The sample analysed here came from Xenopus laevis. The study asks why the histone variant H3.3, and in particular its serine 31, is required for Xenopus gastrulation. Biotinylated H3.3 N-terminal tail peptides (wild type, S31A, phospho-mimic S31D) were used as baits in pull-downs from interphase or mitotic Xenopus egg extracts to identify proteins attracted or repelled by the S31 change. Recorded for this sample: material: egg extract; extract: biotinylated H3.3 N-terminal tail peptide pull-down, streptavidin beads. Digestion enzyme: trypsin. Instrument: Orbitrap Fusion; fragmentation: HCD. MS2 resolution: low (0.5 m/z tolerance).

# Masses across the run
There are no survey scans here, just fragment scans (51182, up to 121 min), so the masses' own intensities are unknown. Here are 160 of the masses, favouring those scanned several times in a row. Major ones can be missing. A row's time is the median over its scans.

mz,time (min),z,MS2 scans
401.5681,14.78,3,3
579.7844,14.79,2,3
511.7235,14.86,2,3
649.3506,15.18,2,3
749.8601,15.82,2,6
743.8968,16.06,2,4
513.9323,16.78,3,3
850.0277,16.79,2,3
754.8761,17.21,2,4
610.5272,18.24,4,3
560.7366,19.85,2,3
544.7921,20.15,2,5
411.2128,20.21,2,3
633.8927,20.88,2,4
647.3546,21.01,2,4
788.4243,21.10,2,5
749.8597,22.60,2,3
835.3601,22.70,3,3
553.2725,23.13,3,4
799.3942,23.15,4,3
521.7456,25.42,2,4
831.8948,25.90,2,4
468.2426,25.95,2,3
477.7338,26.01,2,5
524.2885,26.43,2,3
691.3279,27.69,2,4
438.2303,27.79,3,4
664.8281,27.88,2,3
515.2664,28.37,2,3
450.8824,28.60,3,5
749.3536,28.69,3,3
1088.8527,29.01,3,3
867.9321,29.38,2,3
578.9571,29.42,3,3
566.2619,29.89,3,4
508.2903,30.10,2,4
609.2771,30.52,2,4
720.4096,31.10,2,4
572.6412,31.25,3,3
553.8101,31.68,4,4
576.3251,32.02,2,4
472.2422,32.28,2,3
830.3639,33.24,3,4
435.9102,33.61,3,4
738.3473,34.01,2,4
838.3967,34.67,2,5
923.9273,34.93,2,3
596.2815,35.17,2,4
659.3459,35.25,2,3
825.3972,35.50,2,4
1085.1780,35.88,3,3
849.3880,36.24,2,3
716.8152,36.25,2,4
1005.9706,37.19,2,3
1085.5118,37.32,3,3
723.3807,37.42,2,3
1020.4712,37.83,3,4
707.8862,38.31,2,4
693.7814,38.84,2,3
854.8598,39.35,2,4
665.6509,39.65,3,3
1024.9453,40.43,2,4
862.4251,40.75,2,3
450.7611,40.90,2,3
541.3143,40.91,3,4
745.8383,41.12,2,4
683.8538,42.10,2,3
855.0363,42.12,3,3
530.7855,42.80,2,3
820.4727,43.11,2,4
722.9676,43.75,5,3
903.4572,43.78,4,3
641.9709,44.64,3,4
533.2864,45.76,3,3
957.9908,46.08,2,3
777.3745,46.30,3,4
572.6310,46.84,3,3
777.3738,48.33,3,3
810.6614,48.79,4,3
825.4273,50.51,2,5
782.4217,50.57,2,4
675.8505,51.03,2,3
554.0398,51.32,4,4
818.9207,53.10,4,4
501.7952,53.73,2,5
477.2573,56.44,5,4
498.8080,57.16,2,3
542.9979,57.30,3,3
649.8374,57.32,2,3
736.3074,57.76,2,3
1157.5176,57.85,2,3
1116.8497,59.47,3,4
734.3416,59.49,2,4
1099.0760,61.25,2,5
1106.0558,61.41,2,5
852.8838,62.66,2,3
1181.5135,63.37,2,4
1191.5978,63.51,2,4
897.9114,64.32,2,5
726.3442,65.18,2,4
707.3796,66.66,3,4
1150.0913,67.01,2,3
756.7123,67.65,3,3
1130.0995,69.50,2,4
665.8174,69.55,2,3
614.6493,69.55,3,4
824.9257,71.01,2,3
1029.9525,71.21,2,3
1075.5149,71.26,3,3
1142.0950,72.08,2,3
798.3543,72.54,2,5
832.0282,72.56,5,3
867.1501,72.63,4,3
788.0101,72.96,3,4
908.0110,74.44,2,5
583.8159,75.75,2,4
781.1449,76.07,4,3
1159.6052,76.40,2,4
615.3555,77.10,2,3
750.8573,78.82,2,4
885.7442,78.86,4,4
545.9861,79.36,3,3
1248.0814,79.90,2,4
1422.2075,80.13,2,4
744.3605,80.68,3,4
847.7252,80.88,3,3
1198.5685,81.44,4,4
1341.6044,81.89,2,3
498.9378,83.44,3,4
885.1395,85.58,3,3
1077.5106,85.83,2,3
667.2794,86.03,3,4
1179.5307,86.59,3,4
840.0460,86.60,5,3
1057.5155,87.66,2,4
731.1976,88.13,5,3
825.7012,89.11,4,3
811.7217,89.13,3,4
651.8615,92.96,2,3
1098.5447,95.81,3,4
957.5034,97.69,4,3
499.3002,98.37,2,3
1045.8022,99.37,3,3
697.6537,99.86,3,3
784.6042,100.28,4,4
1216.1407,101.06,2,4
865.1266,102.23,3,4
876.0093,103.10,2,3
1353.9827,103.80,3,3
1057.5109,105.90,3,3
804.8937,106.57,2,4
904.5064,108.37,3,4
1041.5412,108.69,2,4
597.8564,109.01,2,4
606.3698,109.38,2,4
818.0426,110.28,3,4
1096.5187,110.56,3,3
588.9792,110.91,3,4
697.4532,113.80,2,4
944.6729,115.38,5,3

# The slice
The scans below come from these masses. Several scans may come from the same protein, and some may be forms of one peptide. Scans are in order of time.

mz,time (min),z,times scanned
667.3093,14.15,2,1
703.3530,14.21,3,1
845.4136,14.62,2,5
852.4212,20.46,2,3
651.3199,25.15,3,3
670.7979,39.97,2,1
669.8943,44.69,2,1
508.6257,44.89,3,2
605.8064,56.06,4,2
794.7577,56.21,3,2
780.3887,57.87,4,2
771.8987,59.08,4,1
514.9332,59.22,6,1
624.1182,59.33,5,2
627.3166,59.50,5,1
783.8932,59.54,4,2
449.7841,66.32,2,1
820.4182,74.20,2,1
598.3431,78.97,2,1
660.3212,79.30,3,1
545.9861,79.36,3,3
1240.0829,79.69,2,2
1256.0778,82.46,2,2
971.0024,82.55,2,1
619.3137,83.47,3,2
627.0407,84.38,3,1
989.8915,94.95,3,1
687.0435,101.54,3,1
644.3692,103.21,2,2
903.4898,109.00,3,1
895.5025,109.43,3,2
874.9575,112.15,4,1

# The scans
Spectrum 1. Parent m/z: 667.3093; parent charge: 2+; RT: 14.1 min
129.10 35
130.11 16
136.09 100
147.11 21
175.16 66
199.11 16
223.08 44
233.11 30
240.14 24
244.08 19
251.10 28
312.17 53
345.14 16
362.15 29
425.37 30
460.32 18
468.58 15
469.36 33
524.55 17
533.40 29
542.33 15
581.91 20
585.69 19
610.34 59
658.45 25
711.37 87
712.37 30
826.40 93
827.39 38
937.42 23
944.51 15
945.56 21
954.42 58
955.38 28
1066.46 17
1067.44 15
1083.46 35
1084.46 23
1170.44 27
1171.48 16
Identified fragments: {"175.16": "y1", "312.17": "y2", "425.37": "y3", "610.34": "y5", "711.37": "y6", "826.40": "y7", "954.42": "y8", "1083.46": "y9", "542.33": "y9^2", "1170.44": "y10", "585.69": "y10^2", "251.10": "b2", "937.42": "y8-NH3", "1066.46": "y9-NH3", "533.40": "y9-H2O^2", "233.11": "b2-H2O", "362.15": "b3-H2O", "223.08": "a2", "658.45": "p-H2O^2", "712.37": "y6 isotope", "827.39": "y7 isotope", "955.38": "y8 isotope", "1067.44": "y9-NH3 isotope", "1084.46": "y9 isotope", "1171.48": "y10 isotope"}
Peptide matches:
  YSEQDTGQIHR (very strong, 99%)
Protein: Pyruvate carboxylase (LOC108715122, A0A1L8GCZ4)

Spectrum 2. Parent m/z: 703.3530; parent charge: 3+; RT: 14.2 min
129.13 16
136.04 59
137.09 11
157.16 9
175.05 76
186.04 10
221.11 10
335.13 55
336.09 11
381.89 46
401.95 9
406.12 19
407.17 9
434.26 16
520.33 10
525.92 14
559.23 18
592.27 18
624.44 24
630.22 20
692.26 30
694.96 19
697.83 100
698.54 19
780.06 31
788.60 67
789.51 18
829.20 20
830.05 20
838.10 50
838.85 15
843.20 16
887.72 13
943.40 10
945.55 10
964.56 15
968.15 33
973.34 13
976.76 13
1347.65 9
Identified fragments: {"175.05": "y1", "381.89": "y6^2", "788.60": "y12^2", "838.10": "y13^2", "559.23": "y13^3", "887.72": "y14^2", "592.27": "y14^3", "630.22": "y15^3", "973.34": "y16^2", "221.11": "b2", "335.13": "b3", "434.26": "b4", "157.16": "y1-H2O", "406.12": "a4", "136.04": "imm Y"}
Peptide matches:
  YGNVVHLYERDCSIQRR (very strong, 99%)
Protein: Pyruvate carboxylase (LOC108715122, A0A1L8GCZ4)

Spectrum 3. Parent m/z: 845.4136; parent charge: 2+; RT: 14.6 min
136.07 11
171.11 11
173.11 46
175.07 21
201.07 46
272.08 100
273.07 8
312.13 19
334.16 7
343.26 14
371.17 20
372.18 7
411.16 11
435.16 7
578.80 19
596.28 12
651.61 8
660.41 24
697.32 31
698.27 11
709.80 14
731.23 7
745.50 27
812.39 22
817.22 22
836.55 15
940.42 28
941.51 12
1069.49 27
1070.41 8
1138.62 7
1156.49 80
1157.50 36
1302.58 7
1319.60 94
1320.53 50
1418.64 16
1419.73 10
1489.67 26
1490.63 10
Identified fragments: {"175.07": "y1", "312.13": "y2", "411.16": "y3", "596.28": "y5", "697.32": "y6", "812.39": "y7", "940.42": "y8", "1069.49": "y9", "1156.49": "y10", "578.80": "y10^2", "1319.60": "y11", "660.41": "y11^2", "1418.64": "y12", "709.80": "y12^2", "1489.67": "y13", "745.50": "y13^2", "201.07": "b2", "272.08": "b3", "371.17": "b4", "1138.62": "y10-H2O", "1302.58": "y11-NH3", "173.11": "a2", "343.26": "a4", "836.55": "p-H2O^2", "136.07": "imm Y", "372.18": "b4 isotope", "698.27": "y6 isotope", "941.51": "y8 isotope", "1070.41": "y9 isotope", "1157.50": "y10 isotope", "1320.53": "y11 isotope", "1419.73": "y12 isotope", "1490.63": "y13 isotope"}
Peptide matches:
  TVAVYSEQDTGQVHR (very strong, 99%)
Protein: a variant or close relative of Pyruvate carboxylase (LOC108715122, A0A1L8GCZ4)

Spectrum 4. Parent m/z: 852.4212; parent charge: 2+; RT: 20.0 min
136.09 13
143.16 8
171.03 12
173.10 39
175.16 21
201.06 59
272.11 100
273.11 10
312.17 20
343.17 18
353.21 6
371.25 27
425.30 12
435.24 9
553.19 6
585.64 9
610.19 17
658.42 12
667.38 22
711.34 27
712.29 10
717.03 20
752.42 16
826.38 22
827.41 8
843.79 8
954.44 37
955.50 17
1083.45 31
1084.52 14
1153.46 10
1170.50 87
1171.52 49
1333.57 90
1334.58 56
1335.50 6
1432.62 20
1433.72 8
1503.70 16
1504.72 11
Compared with scan 1, this peptide measures about 370.22 Da heavier. The peaks in common include that scan's y3, y5, y6, y7, y8, y9, y10 and y10^2.
Identified fragments: {"175.16": "y1", "312.17": "y2", "425.30": "y3", "553.19": "y4", "610.19": "y5", "711.34": "y6", "826.38": "y7", "954.44": "y8", "1083.45": "y9", "1170.50": "y10", "585.64": "y10^2", "1333.57": "y11", "667.38": "y11^2", "1432.62": "y12", "717.03": "y12^2", "1503.70": "y13", "752.42": "y13^2", "201.06": "b2", "272.11": "b3", "371.25": "b4", "1153.46": "y10-NH3", "658.42": "y11-H2O^2", "353.21": "b4-H2O", "173.10": "a2", "343.17": "a4", "136.09": "imm Y", "712.29": "y6 isotope", "827.41": "y7 isotope", "955.50": "y8 isotope", "1084.52": "y9 isotope", "1171.52": "y10 isotope", "1334.58": "y11 isotope", "1433.72": "y12 isotope", "1504.72": "y13 isotope"}
Peptide matches:
  TVAVYSEQDTGQIHR (very strong, 99%)
Protein: Pyruvate carboxylase (LOC108715122, A0A1L8GCZ4)

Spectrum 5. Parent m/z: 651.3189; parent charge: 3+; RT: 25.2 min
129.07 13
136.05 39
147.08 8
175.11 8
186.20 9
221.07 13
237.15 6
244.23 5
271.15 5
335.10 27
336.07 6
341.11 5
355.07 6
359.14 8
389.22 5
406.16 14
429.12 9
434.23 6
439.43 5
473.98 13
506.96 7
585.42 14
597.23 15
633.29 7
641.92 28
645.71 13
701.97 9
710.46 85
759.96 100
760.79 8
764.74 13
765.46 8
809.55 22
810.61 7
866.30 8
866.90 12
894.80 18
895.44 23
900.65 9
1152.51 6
Against scan 2, this peptide measures about 156.10 Da lighter. Recurring here: scan 2's b2, b3, b4 and y1. Shifted by that mass, divided by the ion's charge: that scan's y12^2 to 710.46 (y11^2 here), y13^2 to 759.96 (y12^2 here), y14^2 to 809.55 (y13^2 here), y16^2 to 894.80 (y15^2 here).
Identified fragments: {"175.11": "y1", "439.43": "y7^2", "585.42": "y9^2", "641.92": "y10^2", "710.46": "y11^2", "759.96": "y12^2", "809.55": "y13^2", "866.90": "y14^2", "894.80": "y15^2", "597.23": "y15^3", "221.07": "b2", "335.10": "b3", "434.23": "b4", "1152.51": "y9-NH3", "765.46": "b7-H2O", "406.16": "a4", "473.98": "b8^2 or y11^3", "645.71": "p-H2O^3", "136.05": "imm Y"}
Peptide matches:
  YGNVVHLYERDCSIQR (very strong, 99%)
Protein: Pyruvate carboxylase (LOC108715122, A0A1L8GCZ4)

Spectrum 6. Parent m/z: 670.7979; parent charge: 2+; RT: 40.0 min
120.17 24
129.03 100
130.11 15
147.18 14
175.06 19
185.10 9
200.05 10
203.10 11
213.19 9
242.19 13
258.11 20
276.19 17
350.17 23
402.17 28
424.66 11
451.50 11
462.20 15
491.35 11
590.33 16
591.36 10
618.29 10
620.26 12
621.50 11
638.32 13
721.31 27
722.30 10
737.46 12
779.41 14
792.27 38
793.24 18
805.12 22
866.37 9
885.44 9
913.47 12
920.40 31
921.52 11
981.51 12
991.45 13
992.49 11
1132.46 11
Identified fragments: {"402.17": "y4", "618.29": "y6", "721.31": "y7", "792.27": "y8", "920.40": "y9", "991.45": "y10", "203.10": "b2", "350.17": "b3", "620.26": "b6", "185.10": "b2-H2O", "175.06": "y1 or a2", "120.17": "imm F", "722.30": "y7 isotope", "793.24": "y8 isotope", "921.52": "y9 isotope"}
Peptide matches:
  SDFAQACTDAGVR (very strong, 99%)
Protein: Pyruvate carboxylase (LOC108715122, A0A1L8GCZ4)

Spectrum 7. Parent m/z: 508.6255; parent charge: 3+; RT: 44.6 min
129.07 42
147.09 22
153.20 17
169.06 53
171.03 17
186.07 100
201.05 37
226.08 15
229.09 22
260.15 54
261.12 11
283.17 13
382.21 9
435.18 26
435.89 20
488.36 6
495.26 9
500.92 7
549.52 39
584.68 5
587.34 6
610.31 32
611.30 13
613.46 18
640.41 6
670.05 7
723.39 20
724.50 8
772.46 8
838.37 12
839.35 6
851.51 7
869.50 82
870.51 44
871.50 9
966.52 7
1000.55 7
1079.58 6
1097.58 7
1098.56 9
Identified fragments: {"147.09": "y1", "260.15": "y2", "488.36": "y4", "587.34": "y5", "772.46": "y7", "869.50": "y8", "435.18": "y8^2", "1000.55": "y9", "500.92": "y9^2", "1097.58": "y10", "549.52": "y10^2", "584.68": "y11^2", "613.46": "y12^2", "670.05": "y13^2", "186.07": "b2", "129.07": "y1-H2O", "851.51": "y8-H2O", "1079.58": "y10-H2O", "169.06": "b2-NH3", "870.51": "y8 isotope"}
Peptide matches:
  GQIGAPMPGKVIDIK (very strong, 99%)
Protein: a variant or close relative of Pyruvate carboxylase (LOC108715122, A0A1L8GCZ4)

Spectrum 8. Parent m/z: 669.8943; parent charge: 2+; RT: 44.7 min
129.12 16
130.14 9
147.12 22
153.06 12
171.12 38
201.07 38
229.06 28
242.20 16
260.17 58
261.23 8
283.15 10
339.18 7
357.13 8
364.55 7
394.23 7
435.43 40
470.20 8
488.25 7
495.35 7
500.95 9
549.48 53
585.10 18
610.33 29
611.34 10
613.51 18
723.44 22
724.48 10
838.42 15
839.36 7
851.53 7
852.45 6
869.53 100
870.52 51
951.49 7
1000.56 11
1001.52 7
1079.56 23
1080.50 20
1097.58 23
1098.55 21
Against scan 7, the neutral mass is about 185.08 Da lighter. Shared peaks include scan 7's y8, y8^2, y9, y9^2, y10, y10^2, y11^2 and y12^2.
Identified fragments: {"147.12": "y1", "260.17": "y2", "488.25": "y4", "869.53": "y8", "435.43": "y8^2", "1000.56": "y9", "500.95": "y9^2", "1097.58": "y10", "549.48": "y10^2", "585.10": "y11^2", "613.51": "y12^2", "171.12": "b2", "339.18": "b4", "470.20": "b5", "1079.56": "b11", "129.12": "y1-H2O", "357.13": "y3-H2O", "153.06": "b2-H2O", "242.20": "b3 or y2-H2O", "870.52": "y8 isotope", "1001.52": "y9 isotope", "1080.50": "b11 isotope"}
Peptide matches:
  IGAPMPGKVIDIK (very strong, 99%)
Protein: a variant or close relative of Pyruvate carboxylase (LOC108715122, A0A1L8GCZ4)

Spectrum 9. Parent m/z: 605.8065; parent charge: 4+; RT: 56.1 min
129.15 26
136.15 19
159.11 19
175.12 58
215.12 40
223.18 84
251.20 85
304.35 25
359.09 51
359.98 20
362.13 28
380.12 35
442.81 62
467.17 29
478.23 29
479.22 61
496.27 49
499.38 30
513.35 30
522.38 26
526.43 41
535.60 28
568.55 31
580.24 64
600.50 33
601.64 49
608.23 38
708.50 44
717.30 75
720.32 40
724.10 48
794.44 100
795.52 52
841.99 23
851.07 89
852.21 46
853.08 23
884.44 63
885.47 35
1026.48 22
Identified fragments: {"175.12": "y1", "467.17": "y3", "580.24": "y4", "717.30": "y5", "359.09": "y5^2", "794.44": "y13^2", "851.07": "y14^2", "724.10": "y18^3", "251.20": "b2", "380.12": "b3", "479.22": "b4", "304.35": "b5^2", "720.32": "b6", "522.38": "b9^2", "535.60": "b14^3", "841.99": "y14-H2O^2", "362.13": "b3-H2O", "1026.48": "b9-NH3", "513.35": "b9-H2O^2", "223.18": "a2", "601.64": "p-H2O^4", "136.15": "imm Y"}
Peptide matches:
  HIEVQILGDKYGNVVHLYER with a calcium ion in place of two protons (+37.947 Da); the site is not settled (strong, 90%)
Protein: Pyruvate carboxylase (LOC108715122, A0A1L8GCZ4)

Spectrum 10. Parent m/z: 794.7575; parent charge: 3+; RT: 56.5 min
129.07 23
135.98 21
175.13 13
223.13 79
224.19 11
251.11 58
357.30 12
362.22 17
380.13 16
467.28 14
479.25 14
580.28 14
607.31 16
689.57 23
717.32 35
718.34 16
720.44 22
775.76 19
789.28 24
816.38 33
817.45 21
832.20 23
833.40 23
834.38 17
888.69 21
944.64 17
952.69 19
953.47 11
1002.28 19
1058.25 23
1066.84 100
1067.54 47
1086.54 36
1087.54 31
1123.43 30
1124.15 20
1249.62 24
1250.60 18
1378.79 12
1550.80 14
Against scan 9, this peptide measures about 37.95 Da lighter. Recurring here: scan 9's b2, b3, b4, b6, y1, y3, y4 and y5. Shifted by that mass, divided by the ion's charge: that scan's y14^2 to 832.20.
Identified fragments: {"175.13": "y1", "467.28": "y3", "580.28": "y4", "717.32": "y5", "816.38": "y6", "1086.54": "y9", "1249.62": "y10", "689.57": "y11^2", "832.20": "y14^2", "888.69": "y15^2", "952.69": "y16^2", "1002.28": "y17^2", "1066.84": "y18^2", "1123.43": "y19^2", "251.11": "b2", "380.13": "b3", "479.25": "b4", "607.31": "b5", "720.44": "b6", "362.22": "b3-H2O", "223.13": "a2", "135.98": "imm Y", "718.34": "y5 isotope", "817.45": "y6 isotope", "1087.54": "y9 isotope", "1250.60": "y10 isotope"}
Peptide matches:
  HIEVQILGDKYGNVVHLYER (very strong, 99%)
Protein: Pyruvate carboxylase (LOC108715122, A0A1L8GCZ4)

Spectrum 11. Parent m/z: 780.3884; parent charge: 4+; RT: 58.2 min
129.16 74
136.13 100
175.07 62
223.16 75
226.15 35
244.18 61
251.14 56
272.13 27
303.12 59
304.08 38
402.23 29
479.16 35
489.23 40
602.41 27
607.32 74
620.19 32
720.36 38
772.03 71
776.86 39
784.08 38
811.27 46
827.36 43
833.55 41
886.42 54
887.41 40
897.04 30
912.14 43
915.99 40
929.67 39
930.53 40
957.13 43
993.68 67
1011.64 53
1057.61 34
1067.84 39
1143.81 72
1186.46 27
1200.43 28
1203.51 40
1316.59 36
Relative to scan 10, the neutral mass is about 736.27 Da heavier. Recurring here: scan 10's b2, b4, b5, b6 and y1. Moved by the same mass, divided by the ion's charge: scan 10's y3 to 1203.51 (y9 here), y4 to 1316.59 (y10 here), y11^2 to 1057.61 (y17^2 here), y14^2 to 1200.43 (y20^2 here).
Identified fragments: {"175.07": "y1", "303.12": "y2", "402.23": "y3", "489.23": "y4", "1203.51": "y9", "1316.59": "y10", "776.86": "y12^2", "912.14": "y15^2", "993.68": "y16^2", "1057.61": "y17^2", "1143.81": "y19^2", "1200.43": "y20^2", "957.13": "y24^3", "251.14": "b2", "479.16": "b4", "607.32": "b5", "720.36": "b6", "784.08": "b14^2", "827.36": "b21^3", "1186.46": "y9-NH3", "223.16": "a2", "602.41": "y9^2 or y15-H2O^3", "833.55": "b15^2 or b7", "136.13": "imm Y"}
Peptide matches:
  HIEVQILGDKYGNVVHLYERDC[+47.9847]SVQR (moderate, 80%)
Protein: a variant or close relative of Pyruvate carboxylase (LOC108715122, A0A1L8GCZ4), if the peptide is right

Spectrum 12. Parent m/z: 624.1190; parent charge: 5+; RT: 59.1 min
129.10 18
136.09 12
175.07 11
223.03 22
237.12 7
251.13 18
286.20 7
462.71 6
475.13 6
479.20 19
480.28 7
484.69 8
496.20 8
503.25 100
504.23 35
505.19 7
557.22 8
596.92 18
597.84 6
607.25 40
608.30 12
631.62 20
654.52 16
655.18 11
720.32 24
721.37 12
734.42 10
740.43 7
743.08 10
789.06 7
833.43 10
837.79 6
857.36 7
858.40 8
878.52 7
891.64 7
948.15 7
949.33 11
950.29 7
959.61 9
Identified fragments: {"175.07": "y1", "503.25": "y4", "743.08": "y18^3", "251.13": "b2", "479.20": "b4", "607.25": "b5", "720.32": "b6", "734.42": "b13^2", "223.03": "a2", "833.43": "b7 or b15^2", "136.09": "imm Y", "480.28": "b4 isotope", "504.23": "y4 isotope", "608.30": "b5 isotope", "721.37": "b6 isotope"}
Peptide matches:
  HIEVQILGDKYGNVVHLYERDC[+31.9898]SIQR (very weak, 25%)
Protein: Pyruvate carboxylase (LOC108715122, A0A1L8GCZ4), if the peptide is right

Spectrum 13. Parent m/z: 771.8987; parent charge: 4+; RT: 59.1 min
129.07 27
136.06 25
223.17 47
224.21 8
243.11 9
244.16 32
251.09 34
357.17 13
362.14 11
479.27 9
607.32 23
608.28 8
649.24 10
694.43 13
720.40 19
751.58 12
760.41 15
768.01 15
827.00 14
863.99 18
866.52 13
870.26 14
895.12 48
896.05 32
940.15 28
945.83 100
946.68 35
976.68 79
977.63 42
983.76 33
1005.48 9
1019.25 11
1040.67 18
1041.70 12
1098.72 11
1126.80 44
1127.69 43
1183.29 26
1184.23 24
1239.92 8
Compared with scan 10, the neutral mass is about 702.32 Da heavier. The peaks in common include scan 10's b2, b4, b5 and b6. Shifted by that mass, divided by the ion's charge: scan 10's y11^2 to 1040.67 (y17^2 here), y14^2 to 1183.29 (y20^2 here), y15^2 to 1239.92 (y21^2 here).
Identified fragments: {"866.52": "y14^2", "895.12": "y15^2", "976.68": "y16^2", "1040.67": "y17^2", "1126.80": "y19^2", "751.58": "y19^3", "1183.29": "y20^2", "1239.92": "y21^2", "827.00": "y21^3", "945.83": "y24^3", "251.09": "b2", "479.27": "b4", "607.32": "b5", "720.40": "b6", "1005.48": "b9", "649.24": "b11^2", "362.14": "b3-H2O", "223.17": "a2", "136.06": "imm Y", "608.28": "b5 isotope"}
Peptide matches:
  HIEVQILGDKYGNVVHLYERDCSIQR (strong, 90%)
Protein: Pyruvate carboxylase (LOC108715122, A0A1L8GCZ4)

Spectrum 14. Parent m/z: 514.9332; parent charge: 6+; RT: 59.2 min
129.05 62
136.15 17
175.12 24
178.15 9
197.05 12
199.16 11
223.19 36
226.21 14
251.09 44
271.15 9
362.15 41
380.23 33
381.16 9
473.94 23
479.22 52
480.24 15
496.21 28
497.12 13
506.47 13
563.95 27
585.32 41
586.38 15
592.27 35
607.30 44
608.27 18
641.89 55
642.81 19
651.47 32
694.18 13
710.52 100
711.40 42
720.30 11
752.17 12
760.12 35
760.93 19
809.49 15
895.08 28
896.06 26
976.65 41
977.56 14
Same neutral mass as scan 13, in a different charge state and at about the same time. Recurring here: that scan's b2, b4, b5, b6, y15^2 and y16^2.
Identified fragments: {"175.12": "y1", "585.32": "y9^2", "641.89": "y10^2", "710.52": "y11^2", "760.12": "y12^2", "809.49": "y13^2", "895.08": "y15^2", "976.65": "y16^2", "651.47": "y16^3", "251.09": "b2", "380.23": "b3", "479.22": "b4", "607.30": "b5", "720.30": "b6", "362.15": "b3-H2O", "223.19": "a2", "694.18": "y17^3 or b18^3", "136.15": "imm Y", "381.16": "b3 isotope", "480.24": "b4 isotope", "608.27": "b5 isotope"}
Peptide matches:
  HIEVQILGDKYGNVVHLYERDCSIQR (very strong, 99%)
Protein: Pyruvate carboxylase (LOC108715122, A0A1L8GCZ4)

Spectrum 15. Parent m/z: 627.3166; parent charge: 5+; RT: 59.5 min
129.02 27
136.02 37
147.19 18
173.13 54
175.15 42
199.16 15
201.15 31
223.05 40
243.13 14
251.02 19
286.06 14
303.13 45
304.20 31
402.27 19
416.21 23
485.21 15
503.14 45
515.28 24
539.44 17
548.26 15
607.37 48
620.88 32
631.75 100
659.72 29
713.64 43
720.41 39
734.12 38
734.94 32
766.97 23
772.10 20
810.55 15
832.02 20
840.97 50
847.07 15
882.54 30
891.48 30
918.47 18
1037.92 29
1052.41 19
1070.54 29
Identified fragments: {"175.15": "y1", "303.13": "y2", "416.21": "y3", "503.14": "y4", "918.47": "y23^3", "251.02": "b2", "607.37": "b5", "720.41": "b6", "286.06": "y2-NH3", "485.21": "y4-H2O", "223.05": "a2", "734.12": "b13^2 or y11^2", "136.02": "imm Y"}
Peptide matches:
  HIEVQILGDKYGNVVHLYERDC[+47.9847]SIQR (very weak, 35%)
Protein: Pyruvate carboxylase (LOC108715122, A0A1L8GCZ4), if the peptide is right

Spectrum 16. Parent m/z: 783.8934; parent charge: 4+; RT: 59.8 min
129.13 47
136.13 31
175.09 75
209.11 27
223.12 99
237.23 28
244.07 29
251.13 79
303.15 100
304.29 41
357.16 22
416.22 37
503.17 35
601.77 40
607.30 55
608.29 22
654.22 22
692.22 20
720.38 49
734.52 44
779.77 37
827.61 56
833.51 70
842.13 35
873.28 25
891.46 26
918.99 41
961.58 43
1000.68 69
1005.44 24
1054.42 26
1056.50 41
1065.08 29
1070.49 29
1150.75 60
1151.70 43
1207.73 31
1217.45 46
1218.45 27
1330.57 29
Against scan 13, the neutral mass is about 47.98 Da heavier. Shared peaks include scan 13's b2, b5, b6 and b9. Moved by the same mass, divided by the ion's charge: scan 13's y15^2 to 918.99, y16^2 to 1000.68, y19^2 to 1150.75, y24^3 to 961.58.
Identified fragments: {"175.09": "y1", "303.15": "y2", "416.22": "y3", "209.11": "y3^2", "503.17": "y4", "654.22": "y5", "1054.42": "y8", "1217.45": "y9", "1330.57": "y10", "918.99": "y15^2", "1000.68": "y16^2", "1150.75": "y19^2", "961.58": "y24^3", "251.13": "b2", "607.30": "b5", "720.38": "b6", "1005.44": "b9", "734.52": "b13^2", "601.77": "b16^3", "223.12": "a2", "779.77": "p-H2O^4", "136.13": "imm Y", "608.29": "b5 isotope", "1218.45": "y9 isotope"}
Peptide matches:
  HIEVQILGDKYGNVVHLYERDC[+47.9847]SIQR (strong, 90%)
Protein: Pyruvate carboxylase (LOC108715122, A0A1L8GCZ4)

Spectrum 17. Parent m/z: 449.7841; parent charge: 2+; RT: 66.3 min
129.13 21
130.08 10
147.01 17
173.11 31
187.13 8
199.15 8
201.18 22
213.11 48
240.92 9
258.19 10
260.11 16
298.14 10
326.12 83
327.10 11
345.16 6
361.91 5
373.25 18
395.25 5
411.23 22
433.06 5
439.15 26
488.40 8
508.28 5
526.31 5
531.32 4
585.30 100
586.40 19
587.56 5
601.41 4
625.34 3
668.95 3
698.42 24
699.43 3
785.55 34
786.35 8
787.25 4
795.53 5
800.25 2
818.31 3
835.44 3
Identified fragments: {"147.01": "y1", "260.11": "y2", "373.25": "y3", "488.40": "y4", "585.30": "y5", "698.42": "y6", "785.55": "y7", "201.18": "b2", "411.23": "b4", "526.31": "b5", "129.13": "y1-H2O", "508.28": "b5-H2O", "173.11": "a2", "586.40": "y5 isotope", "699.43": "y6 isotope"}
Peptide matches:
  LSIPDIIK (very strong, 99%)
Protein: a variant or close relative of Pyruvate carboxylase (LOC108715122, A0A1L8GCZ4)

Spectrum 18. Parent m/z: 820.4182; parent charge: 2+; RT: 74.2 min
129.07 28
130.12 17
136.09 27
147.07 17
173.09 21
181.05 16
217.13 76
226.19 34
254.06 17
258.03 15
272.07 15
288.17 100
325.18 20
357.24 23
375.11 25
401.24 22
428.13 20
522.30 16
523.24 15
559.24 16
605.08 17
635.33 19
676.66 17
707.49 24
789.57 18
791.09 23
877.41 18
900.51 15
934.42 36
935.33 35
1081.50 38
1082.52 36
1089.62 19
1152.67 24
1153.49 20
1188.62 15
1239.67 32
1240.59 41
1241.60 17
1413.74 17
Identified fragments: {"147.07": "y1", "375.11": "y3", "522.30": "y4", "635.33": "y5", "1081.50": "y10", "1152.67": "y11", "1239.67": "y12", "217.13": "b2", "288.17": "b3", "401.24": "b4", "559.24": "b6", "129.07": "y1-H2O", "357.24": "y3-H2O", "877.41": "b9 or y8", "934.42": "y9 or b10", "1153.49": "y11 isotope"}
Peptide matches:
  SEALSAFGNGALFVEK (very strong, 99%)
Protein: Pyruvate carboxylase (LOC108715122, A0A1L8GCZ4)

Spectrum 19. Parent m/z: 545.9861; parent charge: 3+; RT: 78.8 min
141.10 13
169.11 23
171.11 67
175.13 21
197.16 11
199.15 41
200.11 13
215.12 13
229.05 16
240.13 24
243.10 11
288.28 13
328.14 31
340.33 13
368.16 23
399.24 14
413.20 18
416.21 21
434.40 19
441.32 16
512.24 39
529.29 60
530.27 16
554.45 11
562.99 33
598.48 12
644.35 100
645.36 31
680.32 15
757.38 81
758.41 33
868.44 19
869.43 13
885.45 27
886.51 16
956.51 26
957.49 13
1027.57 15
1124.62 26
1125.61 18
Identified fragments: {"175.13": "y1", "288.28": "y2", "416.21": "y3", "529.29": "y4", "644.35": "y5", "757.38": "y6", "885.45": "y7", "956.51": "y8", "1027.57": "y9", "1124.62": "y10", "562.99": "y10^2", "598.48": "y11^2", "199.15": "b2", "328.14": "b3", "441.32": "b4", "512.24": "b5", "680.32": "b7", "554.45": "b11^2", "399.24": "y3-NH3", "868.44": "y7-NH3", "434.40": "y7-H2O^2", "171.11": "a2", "413.20": "a4", "530.27": "y4 isotope", "645.36": "y5 isotope", "758.41": "y6 isotope", "869.43": "y7-NH3 isotope", "886.51": "y7 isotope", "957.49": "y8 isotope", "1125.61": "y10 isotope"}
Peptide matches:
  VVEIAPAAQLDLQLR (very strong, 99%)
Protein: a variant or close relative of Pyruvate carboxylase (LOC108715122, A0A1L8GCZ4)

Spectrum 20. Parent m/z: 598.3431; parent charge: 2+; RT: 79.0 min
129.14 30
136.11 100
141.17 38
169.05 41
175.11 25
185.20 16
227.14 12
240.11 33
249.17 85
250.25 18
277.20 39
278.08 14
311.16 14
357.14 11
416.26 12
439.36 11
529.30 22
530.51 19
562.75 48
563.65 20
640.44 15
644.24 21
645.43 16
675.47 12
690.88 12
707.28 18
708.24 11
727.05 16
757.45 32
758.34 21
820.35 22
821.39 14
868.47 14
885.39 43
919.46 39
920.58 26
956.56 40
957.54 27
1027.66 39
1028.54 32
Relative to scan 19, the neutral mass is about 440.26 Da lighter. The peaks in common include that scan's y3, y4, y5, y6, y7, y8, y9 and y10^2. Shifted by that mass: that scan's b7 to 240.11 (b3 here).
Identified fragments: {"175.11": "y1", "416.26": "y3", "529.30": "y4", "644.24": "y5", "757.45": "y6", "885.39": "y7", "956.56": "y8", "1027.66": "y9", "562.75": "y10^2", "169.05": "b2", "240.11": "b3", "311.16": "b4", "868.47": "y7-NH3", "141.17": "a2", "957.54": "y8 isotope", "1028.54": "y9 isotope"}
Peptide matches:
  APAAQLDLQLR (very strong, 99%)
Protein: a variant or close relative of Pyruvate carboxylase (LOC108715122, A0A1L8GCZ4)

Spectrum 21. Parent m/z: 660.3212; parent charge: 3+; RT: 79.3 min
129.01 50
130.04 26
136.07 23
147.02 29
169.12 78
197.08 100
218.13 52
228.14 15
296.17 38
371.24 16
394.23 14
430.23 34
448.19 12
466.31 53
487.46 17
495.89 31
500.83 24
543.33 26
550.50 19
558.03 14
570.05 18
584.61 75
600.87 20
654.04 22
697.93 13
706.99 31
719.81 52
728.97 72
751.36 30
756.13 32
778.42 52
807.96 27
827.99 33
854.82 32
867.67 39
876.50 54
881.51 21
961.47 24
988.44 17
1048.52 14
Identified fragments: {"147.02": "y1", "218.13": "y2", "448.19": "y4", "751.36": "y7", "961.47": "y9", "1048.52": "y10", "728.97": "y14^2", "827.99": "y16^2", "876.50": "y17^2", "129.01": "b2", "228.14": "b3", "466.31": "b10^2", "881.51": "b18^2", "430.23": "y4-H2O", "543.33": "y5-H2O", "500.83": "b11-H2O^2", "807.96": "b17-H2O^2", "778.42": "b9 or y15^2"}
Peptide matches:
  AGVPVVPGTDSPISCLTEAK + a calcium ion in place of two protons (+37.947 Da) (site open) (strong, 90%)
Protein: Pyruvate carboxylase (LOC108715122, A0A1L8GCZ4)

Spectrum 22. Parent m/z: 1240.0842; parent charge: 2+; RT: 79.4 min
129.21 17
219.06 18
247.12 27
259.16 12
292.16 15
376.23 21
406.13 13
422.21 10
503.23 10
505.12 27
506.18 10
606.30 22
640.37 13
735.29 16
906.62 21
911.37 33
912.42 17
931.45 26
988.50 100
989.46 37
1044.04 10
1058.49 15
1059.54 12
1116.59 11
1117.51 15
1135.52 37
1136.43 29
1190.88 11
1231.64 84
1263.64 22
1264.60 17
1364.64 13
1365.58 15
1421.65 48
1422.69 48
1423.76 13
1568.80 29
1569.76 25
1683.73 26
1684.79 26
Identified fragments: {"503.23": "y4", "606.30": "y5", "735.29": "y6", "931.45": "y8", "988.50": "y9", "1135.52": "y10", "1263.64": "y11", "1364.64": "y12", "1421.65": "y13", "1568.80": "y14", "1683.73": "y15", "906.62": "y16^2", "1190.88": "y20^2", "247.12": "b2", "376.23": "b3", "505.12": "b4", "911.37": "b7", "1058.49": "b8", "259.16": "y2-NH3", "219.06": "a2", "640.37": "a5", "1117.51": "y10-H2O or y19^2", "506.18": "b4 isotope", "912.42": "b7 isotope", "989.46": "y9 isotope", "1059.54": "b8 isotope", "1136.43": "y10 isotope", "1264.60": "y11 isotope", "1422.69": "y13 isotope", "1569.76": "y14 isotope", "1684.79": "y15 isotope"}
Peptide matches:
  VFEEYKDFGTQFGPVECLNTR (very strong, 99%)
Protein: a variant or close relative of Pyruvate carboxylase (LOC108715122, A0A1L8GCZ4)

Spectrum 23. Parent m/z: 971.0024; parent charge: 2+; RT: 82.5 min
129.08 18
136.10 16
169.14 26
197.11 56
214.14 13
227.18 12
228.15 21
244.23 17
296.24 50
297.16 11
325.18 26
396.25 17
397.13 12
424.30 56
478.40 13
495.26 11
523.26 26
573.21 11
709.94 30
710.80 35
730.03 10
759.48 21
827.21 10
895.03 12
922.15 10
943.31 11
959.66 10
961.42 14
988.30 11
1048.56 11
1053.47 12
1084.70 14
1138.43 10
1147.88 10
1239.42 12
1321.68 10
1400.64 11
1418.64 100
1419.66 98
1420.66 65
Compared with scan 21, the neutral mass is about 37.95 Da lighter. Shared peaks include that scan's b2, b3, y9 and y10. Shifted by that mass, divided by the ion's charge: that scan's y14^2 to 709.94.
Identified fragments: {"961.42": "y9", "1048.56": "y10", "1321.68": "y13", "1418.64": "y14", "709.94": "y14^2", "759.48": "y15^2", "129.08": "b2", "228.15": "b3", "325.18": "b4", "424.30": "b5", "523.26": "b6", "1400.64": "y14-H2O", "396.25": "a5", "495.26": "a6", "1419.66": "y14 isotope"}
Peptide matches:
  AGVPVVPGTDSPISCLTEAK (strong, 90%)
Protein: Pyruvate carboxylase (LOC108715122, A0A1L8GCZ4)

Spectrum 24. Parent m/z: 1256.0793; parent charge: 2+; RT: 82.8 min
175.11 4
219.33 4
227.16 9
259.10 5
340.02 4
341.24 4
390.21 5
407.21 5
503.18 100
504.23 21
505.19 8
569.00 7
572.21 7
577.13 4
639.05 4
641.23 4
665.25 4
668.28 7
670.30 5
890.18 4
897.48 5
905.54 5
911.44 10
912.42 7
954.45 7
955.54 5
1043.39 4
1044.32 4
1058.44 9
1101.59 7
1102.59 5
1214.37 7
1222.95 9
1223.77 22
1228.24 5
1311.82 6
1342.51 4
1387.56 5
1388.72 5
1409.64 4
Identified fragments: {"175.11": "y1", "390.21": "y3", "503.18": "y4", "505.19": "b4", "668.28": "b5", "911.44": "b7", "1058.44": "b8", "259.10": "y2-NH3", "504.23": "y4 isotope", "912.42": "b7 isotope"}
Peptide matches:
  VFEEYKDFGTQFGPVEC[+31.9898]LNTR (very weak, 35%)
Protein: a variant or close relative of Pyruvate carboxylase (LOC108715122, A0A1L8GCZ4), if the peptide is right

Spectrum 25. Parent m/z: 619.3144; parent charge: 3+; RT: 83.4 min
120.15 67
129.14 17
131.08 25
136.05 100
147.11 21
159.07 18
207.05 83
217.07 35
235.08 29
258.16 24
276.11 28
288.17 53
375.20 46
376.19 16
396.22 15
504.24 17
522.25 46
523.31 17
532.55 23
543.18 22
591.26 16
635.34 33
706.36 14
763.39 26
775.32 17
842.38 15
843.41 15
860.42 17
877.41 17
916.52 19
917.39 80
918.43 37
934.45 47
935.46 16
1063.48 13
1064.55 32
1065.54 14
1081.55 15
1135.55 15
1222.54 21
Identified fragments: {"147.11": "y1", "276.11": "y2", "375.20": "y3", "522.25": "y4", "635.34": "y5", "706.36": "y6", "763.39": "y7", "877.41": "y8", "934.45": "y9", "1081.55": "y10", "235.08": "b2", "775.32": "b8", "129.14": "y1-H2O", "258.16": "y2-H2O", "860.42": "y8-NH3", "917.39": "y9-NH3", "1063.48": "y10-H2O", "1135.55": "y11-NH3", "1222.54": "y12-NH3", "207.05": "a2", "217.07": "b2-H2O or b4^2", "504.24": "b5 or y4-H2O", "120.15": "imm F", "136.05": "imm Y", "376.19": "y3 isotope", "523.31": "y4 isotope", "918.43": "y9-NH3 isotope", "935.46": "y9 isotope"}
Peptide matches:
  AYS[-18.0106]EALSAFGNGALFVEK (weak, 45%)
  AYSE[-18.0106]ALSAFGNGALFVEK (weak, 40%)
Localization is not certain.
Protein: Pyruvate carboxylase (LOC108715122, A0A1L8GCZ4)

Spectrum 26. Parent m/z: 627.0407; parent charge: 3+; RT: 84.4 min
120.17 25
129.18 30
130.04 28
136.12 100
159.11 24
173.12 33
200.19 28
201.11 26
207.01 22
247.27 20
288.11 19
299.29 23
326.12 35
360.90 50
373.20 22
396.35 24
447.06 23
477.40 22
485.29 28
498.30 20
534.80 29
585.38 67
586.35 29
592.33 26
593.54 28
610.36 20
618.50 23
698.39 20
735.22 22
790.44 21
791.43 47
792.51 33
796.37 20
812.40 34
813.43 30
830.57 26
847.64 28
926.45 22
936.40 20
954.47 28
Identified fragments: {"373.20": "y3", "585.38": "y5", "698.39": "y6", "812.40": "y7", "847.64": "y15^2", "299.29": "b3", "247.27": "b5^2", "592.33": "b6", "360.90": "b7^2", "954.47": "b9", "534.80": "b10^2", "396.35": "b8^2 or b4", "791.43": "b8 or y14^2", "136.12": "imm Y", "586.35": "y5 isotope"}
Peptide matches:
  KGLPPVQAYLNIPDIIK (very strong, 99%)
Protein: Pyruvate carboxylase (LOC108715122, A0A1L8GCZ4)

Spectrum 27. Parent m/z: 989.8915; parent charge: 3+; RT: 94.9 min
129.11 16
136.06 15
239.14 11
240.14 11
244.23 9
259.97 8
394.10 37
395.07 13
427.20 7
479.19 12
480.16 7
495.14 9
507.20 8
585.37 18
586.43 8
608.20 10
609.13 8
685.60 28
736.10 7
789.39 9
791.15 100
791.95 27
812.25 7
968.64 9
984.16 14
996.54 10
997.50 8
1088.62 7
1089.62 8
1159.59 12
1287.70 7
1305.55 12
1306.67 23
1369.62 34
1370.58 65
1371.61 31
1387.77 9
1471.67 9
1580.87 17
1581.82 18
Identified fragments: {"585.37": "y5", "1088.62": "y9", "1159.59": "y10", "1287.70": "y11", "1580.87": "y14", "791.15": "y14^2", "968.64": "y18^2", "1089.62": "b10", "1387.77": "b13", "239.14": "b2-H2O", "240.14": "b2-NH3", "129.11": "y1-H2O or b2^2", "789.39": "b7-NH3 or b22-H2O^3", "984.16": "p-H2O^3", "136.06": "imm Y", "586.43": "y5 isotope"}
Peptide matches:
  QKADEAYLIGKGLPPVQAYLNIPDIIK (very strong, 99%)
Protein: Pyruvate carboxylase (LOC108715122, A0A1L8GCZ4)

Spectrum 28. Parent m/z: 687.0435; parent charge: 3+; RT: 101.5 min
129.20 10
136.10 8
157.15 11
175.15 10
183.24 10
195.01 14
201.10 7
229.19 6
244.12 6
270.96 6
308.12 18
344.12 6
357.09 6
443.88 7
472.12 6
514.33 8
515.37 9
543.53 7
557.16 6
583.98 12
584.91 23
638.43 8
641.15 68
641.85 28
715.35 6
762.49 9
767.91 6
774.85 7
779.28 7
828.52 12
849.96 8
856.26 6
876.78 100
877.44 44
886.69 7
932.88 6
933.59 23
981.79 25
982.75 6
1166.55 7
Identified fragments: {"175.15": "y1", "201.10": "y3^2", "514.33": "y4", "641.15": "y11^2", "762.49": "y13^2", "876.78": "y15^2", "584.91": "y15^3", "932.88": "y16^2", "981.79": "y17^2", "195.01": "b2", "308.12": "b3", "779.28": "b7", "886.69": "b16^2", "157.15": "y1-H2O", "1166.55": "y10-NH3", "877.44": "b16-H2O^2"}
Peptide matches:
  PPIPMNEPPPGFRDILLR (very strong, 99%)
Protein: a variant or close relative of Pyruvate carboxylase (LOC108715122, A0A1L8GCZ4)

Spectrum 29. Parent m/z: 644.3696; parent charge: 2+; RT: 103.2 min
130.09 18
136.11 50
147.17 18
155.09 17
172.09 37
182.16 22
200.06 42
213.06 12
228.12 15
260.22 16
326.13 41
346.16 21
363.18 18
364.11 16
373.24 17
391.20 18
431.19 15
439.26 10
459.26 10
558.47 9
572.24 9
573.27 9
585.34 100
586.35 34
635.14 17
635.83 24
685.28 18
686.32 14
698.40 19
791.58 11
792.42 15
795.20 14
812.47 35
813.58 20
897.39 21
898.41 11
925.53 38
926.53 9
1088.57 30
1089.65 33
Against scan 26, this peptide measures about 591.38 Da lighter. Shared peaks include scan 26's y3, y5, y6 and y7. Moved by the same mass: that scan's b9 to 363.18 (b3 here).
Identified fragments: {"147.17": "y1", "260.22": "y2", "373.24": "y3", "585.34": "y5", "698.40": "y6", "812.47": "y7", "925.53": "y8", "1088.57": "y9", "200.06": "b2", "363.18": "b3", "130.09": "y1-NH3", "182.16": "b2-H2O", "346.16": "b3-NH3", "459.26": "b4-NH3", "572.24": "b5-H2O", "573.27": "b5-NH3", "685.28": "b6-H2O", "897.39": "b8-H2O", "172.09": "a2", "635.14": "p-H2O^2", "136.11": "imm Y", "586.35": "y5 isotope", "813.58": "y7 isotope", "926.53": "y8 isotope"}
Peptide matches:
  QAYLNIPDIIK (very strong, 99%)
Protein: Pyruvate carboxylase (LOC108715122, A0A1L8GCZ4)

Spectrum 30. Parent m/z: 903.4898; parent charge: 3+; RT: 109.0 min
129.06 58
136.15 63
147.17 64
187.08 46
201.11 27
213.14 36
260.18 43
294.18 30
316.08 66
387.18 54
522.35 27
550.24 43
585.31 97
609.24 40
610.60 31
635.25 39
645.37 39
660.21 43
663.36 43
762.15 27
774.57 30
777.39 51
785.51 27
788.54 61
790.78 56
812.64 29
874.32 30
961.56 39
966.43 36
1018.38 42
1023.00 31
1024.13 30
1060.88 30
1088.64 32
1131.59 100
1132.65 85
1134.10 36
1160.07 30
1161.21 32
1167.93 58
Identified fragments: {"147.17": "y1", "260.18": "y2", "609.24": "y5", "187.08": "b2", "316.08": "b3", "387.18": "b4", "550.24": "b5", "961.56": "b9", "1018.38": "b10", "1131.59": "b11", "777.39": "b15^2", "812.64": "b16^2", "129.06": "y1-H2O", "645.37": "y18^3 or b6-H2O", "663.36": "b13^2 or b6", "874.32": "y16^2 or y24-NH3^3", "136.15": "imm Y", "1132.65": "b11 isotope"}
Peptide matches:
  ADEAYLIGKGLPPVQAYLSIPDIIK plus an aluminium ion in place of three protons (+23.958 Da), site not determined (strong, 90%)
Protein: a variant or close relative of Pyruvate carboxylase (LOC108715122, A0A1L8GCZ4)

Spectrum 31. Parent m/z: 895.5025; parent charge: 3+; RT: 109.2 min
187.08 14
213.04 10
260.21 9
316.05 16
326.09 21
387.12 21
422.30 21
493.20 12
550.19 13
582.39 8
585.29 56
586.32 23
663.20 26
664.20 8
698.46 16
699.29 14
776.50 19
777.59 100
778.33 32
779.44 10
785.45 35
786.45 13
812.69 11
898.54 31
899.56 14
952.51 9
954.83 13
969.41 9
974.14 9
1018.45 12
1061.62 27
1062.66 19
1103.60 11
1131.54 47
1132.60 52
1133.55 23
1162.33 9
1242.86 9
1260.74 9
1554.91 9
Against scan 30, this peptide measures about 23.96 Da lighter. Recurring here: that scan's b2, b3, b4, b5, b10, b11, b16^2 and y2. Shifted by that mass: scan 30's y5 to 585.29.
Identified fragments: {"260.21": "y2", "585.29": "y5", "698.46": "y6", "785.45": "y7", "898.54": "y8", "1061.62": "y9", "1132.60": "y10", "1260.74": "y11", "777.59": "y14^2", "187.08": "b2", "316.05": "b3", "387.12": "b4", "550.19": "b5", "776.50": "b7", "1018.45": "b10", "1131.54": "b11", "812.69": "b16^2", "1103.60": "a11", "663.20": "b6 or b13^2", "586.32": "y5 isotope", "786.45": "y7 isotope", "899.56": "y8 isotope", "1062.66": "y9 isotope", "1133.55": "y10 isotope"}
Peptide matches:
  ADEAYLIGKGLPPVQAYLSIPDIIK (very strong, 99%)
Protein: a variant or close relative of Pyruvate carboxylase (LOC108715122, A0A1L8GCZ4)

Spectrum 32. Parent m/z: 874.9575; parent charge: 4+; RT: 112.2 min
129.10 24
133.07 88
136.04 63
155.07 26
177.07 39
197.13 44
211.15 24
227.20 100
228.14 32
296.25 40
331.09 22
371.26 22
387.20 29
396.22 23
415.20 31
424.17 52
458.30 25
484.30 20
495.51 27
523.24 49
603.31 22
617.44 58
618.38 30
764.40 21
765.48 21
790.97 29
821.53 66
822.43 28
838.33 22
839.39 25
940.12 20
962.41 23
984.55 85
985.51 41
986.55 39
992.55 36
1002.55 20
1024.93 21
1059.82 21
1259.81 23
Against scan 23, this peptide measures about 1555.81 Da heavier. Shared peaks include that scan's b2, b5 and b6.
Identified fragments: {"617.44": "y5", "764.40": "y6", "821.53": "y7", "984.55": "y8", "1002.55": "y17^2", "992.55": "y27^3", "129.10": "b2", "424.17": "b5", "523.24": "b6", "211.15": "b3-NH3", "396.22": "a5", "962.41": "b11-H2O or b20^2", "136.04": "imm Y", "618.38": "y5 isotope", "822.43": "y7 isotope", "985.51": "y8 isotope"}
Peptide matches:
  AGVPVVPGTDSPISCLTEAKEFSNIYGFPIIFK (strong, 90%)
Protein: Pyruvate carboxylase (LOC108715122, A0A1L8GCZ4)

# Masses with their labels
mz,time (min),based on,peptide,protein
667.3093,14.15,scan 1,YSEQDTGQIHR,Pyruvate carboxylase (A0A1L8GCZ4)
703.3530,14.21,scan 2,YGNVVHLYERDCSIQRR,Pyruvate carboxylase (A0A1L8GCZ4)
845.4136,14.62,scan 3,TVAVYSEQDTGQVHR,a variant or close relative of Pyruvate carboxylase (A0A1L8GCZ4)
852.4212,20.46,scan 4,TVAVYSEQDTGQIHR,Pyruvate carboxylase (A0A1L8GCZ4)
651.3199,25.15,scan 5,YGNVVHLYERDCSIQR,Pyruvate carboxylase (A0A1L8GCZ4)
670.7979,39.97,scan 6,SDFAQACTDAGVR,Pyruvate carboxylase (A0A1L8GCZ4)
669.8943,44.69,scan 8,IGAPMPGKVIDIK,a variant or close relative of Pyruvate carboxylase (A0A1L8GCZ4)
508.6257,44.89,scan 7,GQIGAPMPGKVIDIK,a variant or close relative of Pyruvate carboxylase (A0A1L8GCZ4)
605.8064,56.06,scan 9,HIEVQILGDKYGNVVHLYER with a calcium ion in place of two protons (+37.947 Da) (unlocalised),Pyruvate carboxylase (A0A1L8GCZ4)
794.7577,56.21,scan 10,HIEVQILGDKYGNVVHLYER,Pyruvate carboxylase (A0A1L8GCZ4)
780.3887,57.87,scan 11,HIEVQILGDKYGNVVHLYERDC[+47.9847]SVQR (uncertain),"a variant or close relative of Pyruvate carboxylase (A0A1L8GCZ4), if the peptide is right"
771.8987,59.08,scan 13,HIEVQILGDKYGNVVHLYERDCSIQR,Pyruvate carboxylase (A0A1L8GCZ4)
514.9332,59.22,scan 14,HIEVQILGDKYGNVVHLYERDCSIQR,Pyruvate carboxylase (A0A1L8GCZ4)
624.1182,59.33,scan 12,HIEVQILGDKYGNVVHLYERDC[+31.9898]SIQR (only a guess),"Pyruvate carboxylase (A0A1L8GCZ4), if the peptide is right"
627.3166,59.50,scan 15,HIEVQILGDKYGNVVHLYERDC[+47.9847]SIQR (only a guess),"Pyruvate carboxylase (A0A1L8GCZ4), if the peptide is right"
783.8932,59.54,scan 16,HIEVQILGDKYGNVVHLYERDC[+47.9847]SIQR,Pyruvate carboxylase (A0A1L8GCZ4)
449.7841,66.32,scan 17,LSIPDIIK,a variant or close relative of Pyruvate carboxylase (A0A1L8GCZ4)
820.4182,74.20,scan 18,SEALSAFGNGALFVEK,Pyruvate carboxylase (A0A1L8GCZ4)
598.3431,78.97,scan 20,APAAQLDLQLR,a variant or close relative of Pyruvate carboxylase (A0A1L8GCZ4)
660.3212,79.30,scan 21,"AGVPVVPGTDSPISCLTEAK plus a calcium ion in place of two protons (+37.947 Da), site not determined",Pyruvate carboxylase (A0A1L8GCZ4)
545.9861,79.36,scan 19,VVEIAPAAQLDLQLR,a variant or close relative of Pyruvate carboxylase (A0A1L8GCZ4)
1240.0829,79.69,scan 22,VFEEYKDFGTQFGPVECLNTR,a variant or close relative of Pyruvate carboxylase (A0A1L8GCZ4)
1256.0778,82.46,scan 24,VFEEYKDFGTQFGPVEC[+31.9898]LNTR (only a guess),"a variant or close relative of Pyruvate carboxylase (A0A1L8GCZ4), if the peptide is right"
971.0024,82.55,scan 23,AGVPVVPGTDSPISCLTEAK,Pyruvate carboxylase (A0A1L8GCZ4)
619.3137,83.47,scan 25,AYS[-18.0106]EALSAFGNGALFVEK (site uncertain),Pyruvate carboxylase (A0A1L8GCZ4)
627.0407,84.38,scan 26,KGLPPVQAYLNIPDIIK,Pyruvate carboxylase (A0A1L8GCZ4)
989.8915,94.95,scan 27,QKADEAYLIGKGLPPVQAYLNIPDIIK,Pyruvate carboxylase (A0A1L8GCZ4)
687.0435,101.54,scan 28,PPIPMNEPPPGFRDILLR,a variant or close relative of Pyruvate carboxylase (A0A1L8GCZ4)
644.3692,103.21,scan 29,QAYLNIPDIIK,Pyruvate carboxylase (A0A1L8GCZ4)
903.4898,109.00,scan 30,"ADEAYLIGKGLPPVQAYLSIPDIIK plus an aluminium ion in place of three protons (+23.958 Da), site not determined",a variant or close relative of Pyruvate carboxylase (A0A1L8GCZ4)
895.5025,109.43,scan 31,ADEAYLIGKGLPPVQAYLSIPDIIK,a variant or close relative of Pyruvate carboxylase (A0A1L8GCZ4)
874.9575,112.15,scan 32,AGVPVVPGTDSPISCLTEAKEFSNIYGFPIIFK,Pyruvate carboxylase (A0A1L8GCZ4)

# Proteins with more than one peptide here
- Scans 1, 2, 3, 4, 5, 6, 7, 8, 9, 10, 13, 14, 16, 17, 18, 19, 20, 21, 22, 23, 25, 26, 27, 28, 29, 30, 31 and 32: 23 peptides of Pyruvate carboxylase (LOC108715122, A0A1L8GCZ4) or of its close relatives. Scans 11, 12, 15 and 24 may belong here too.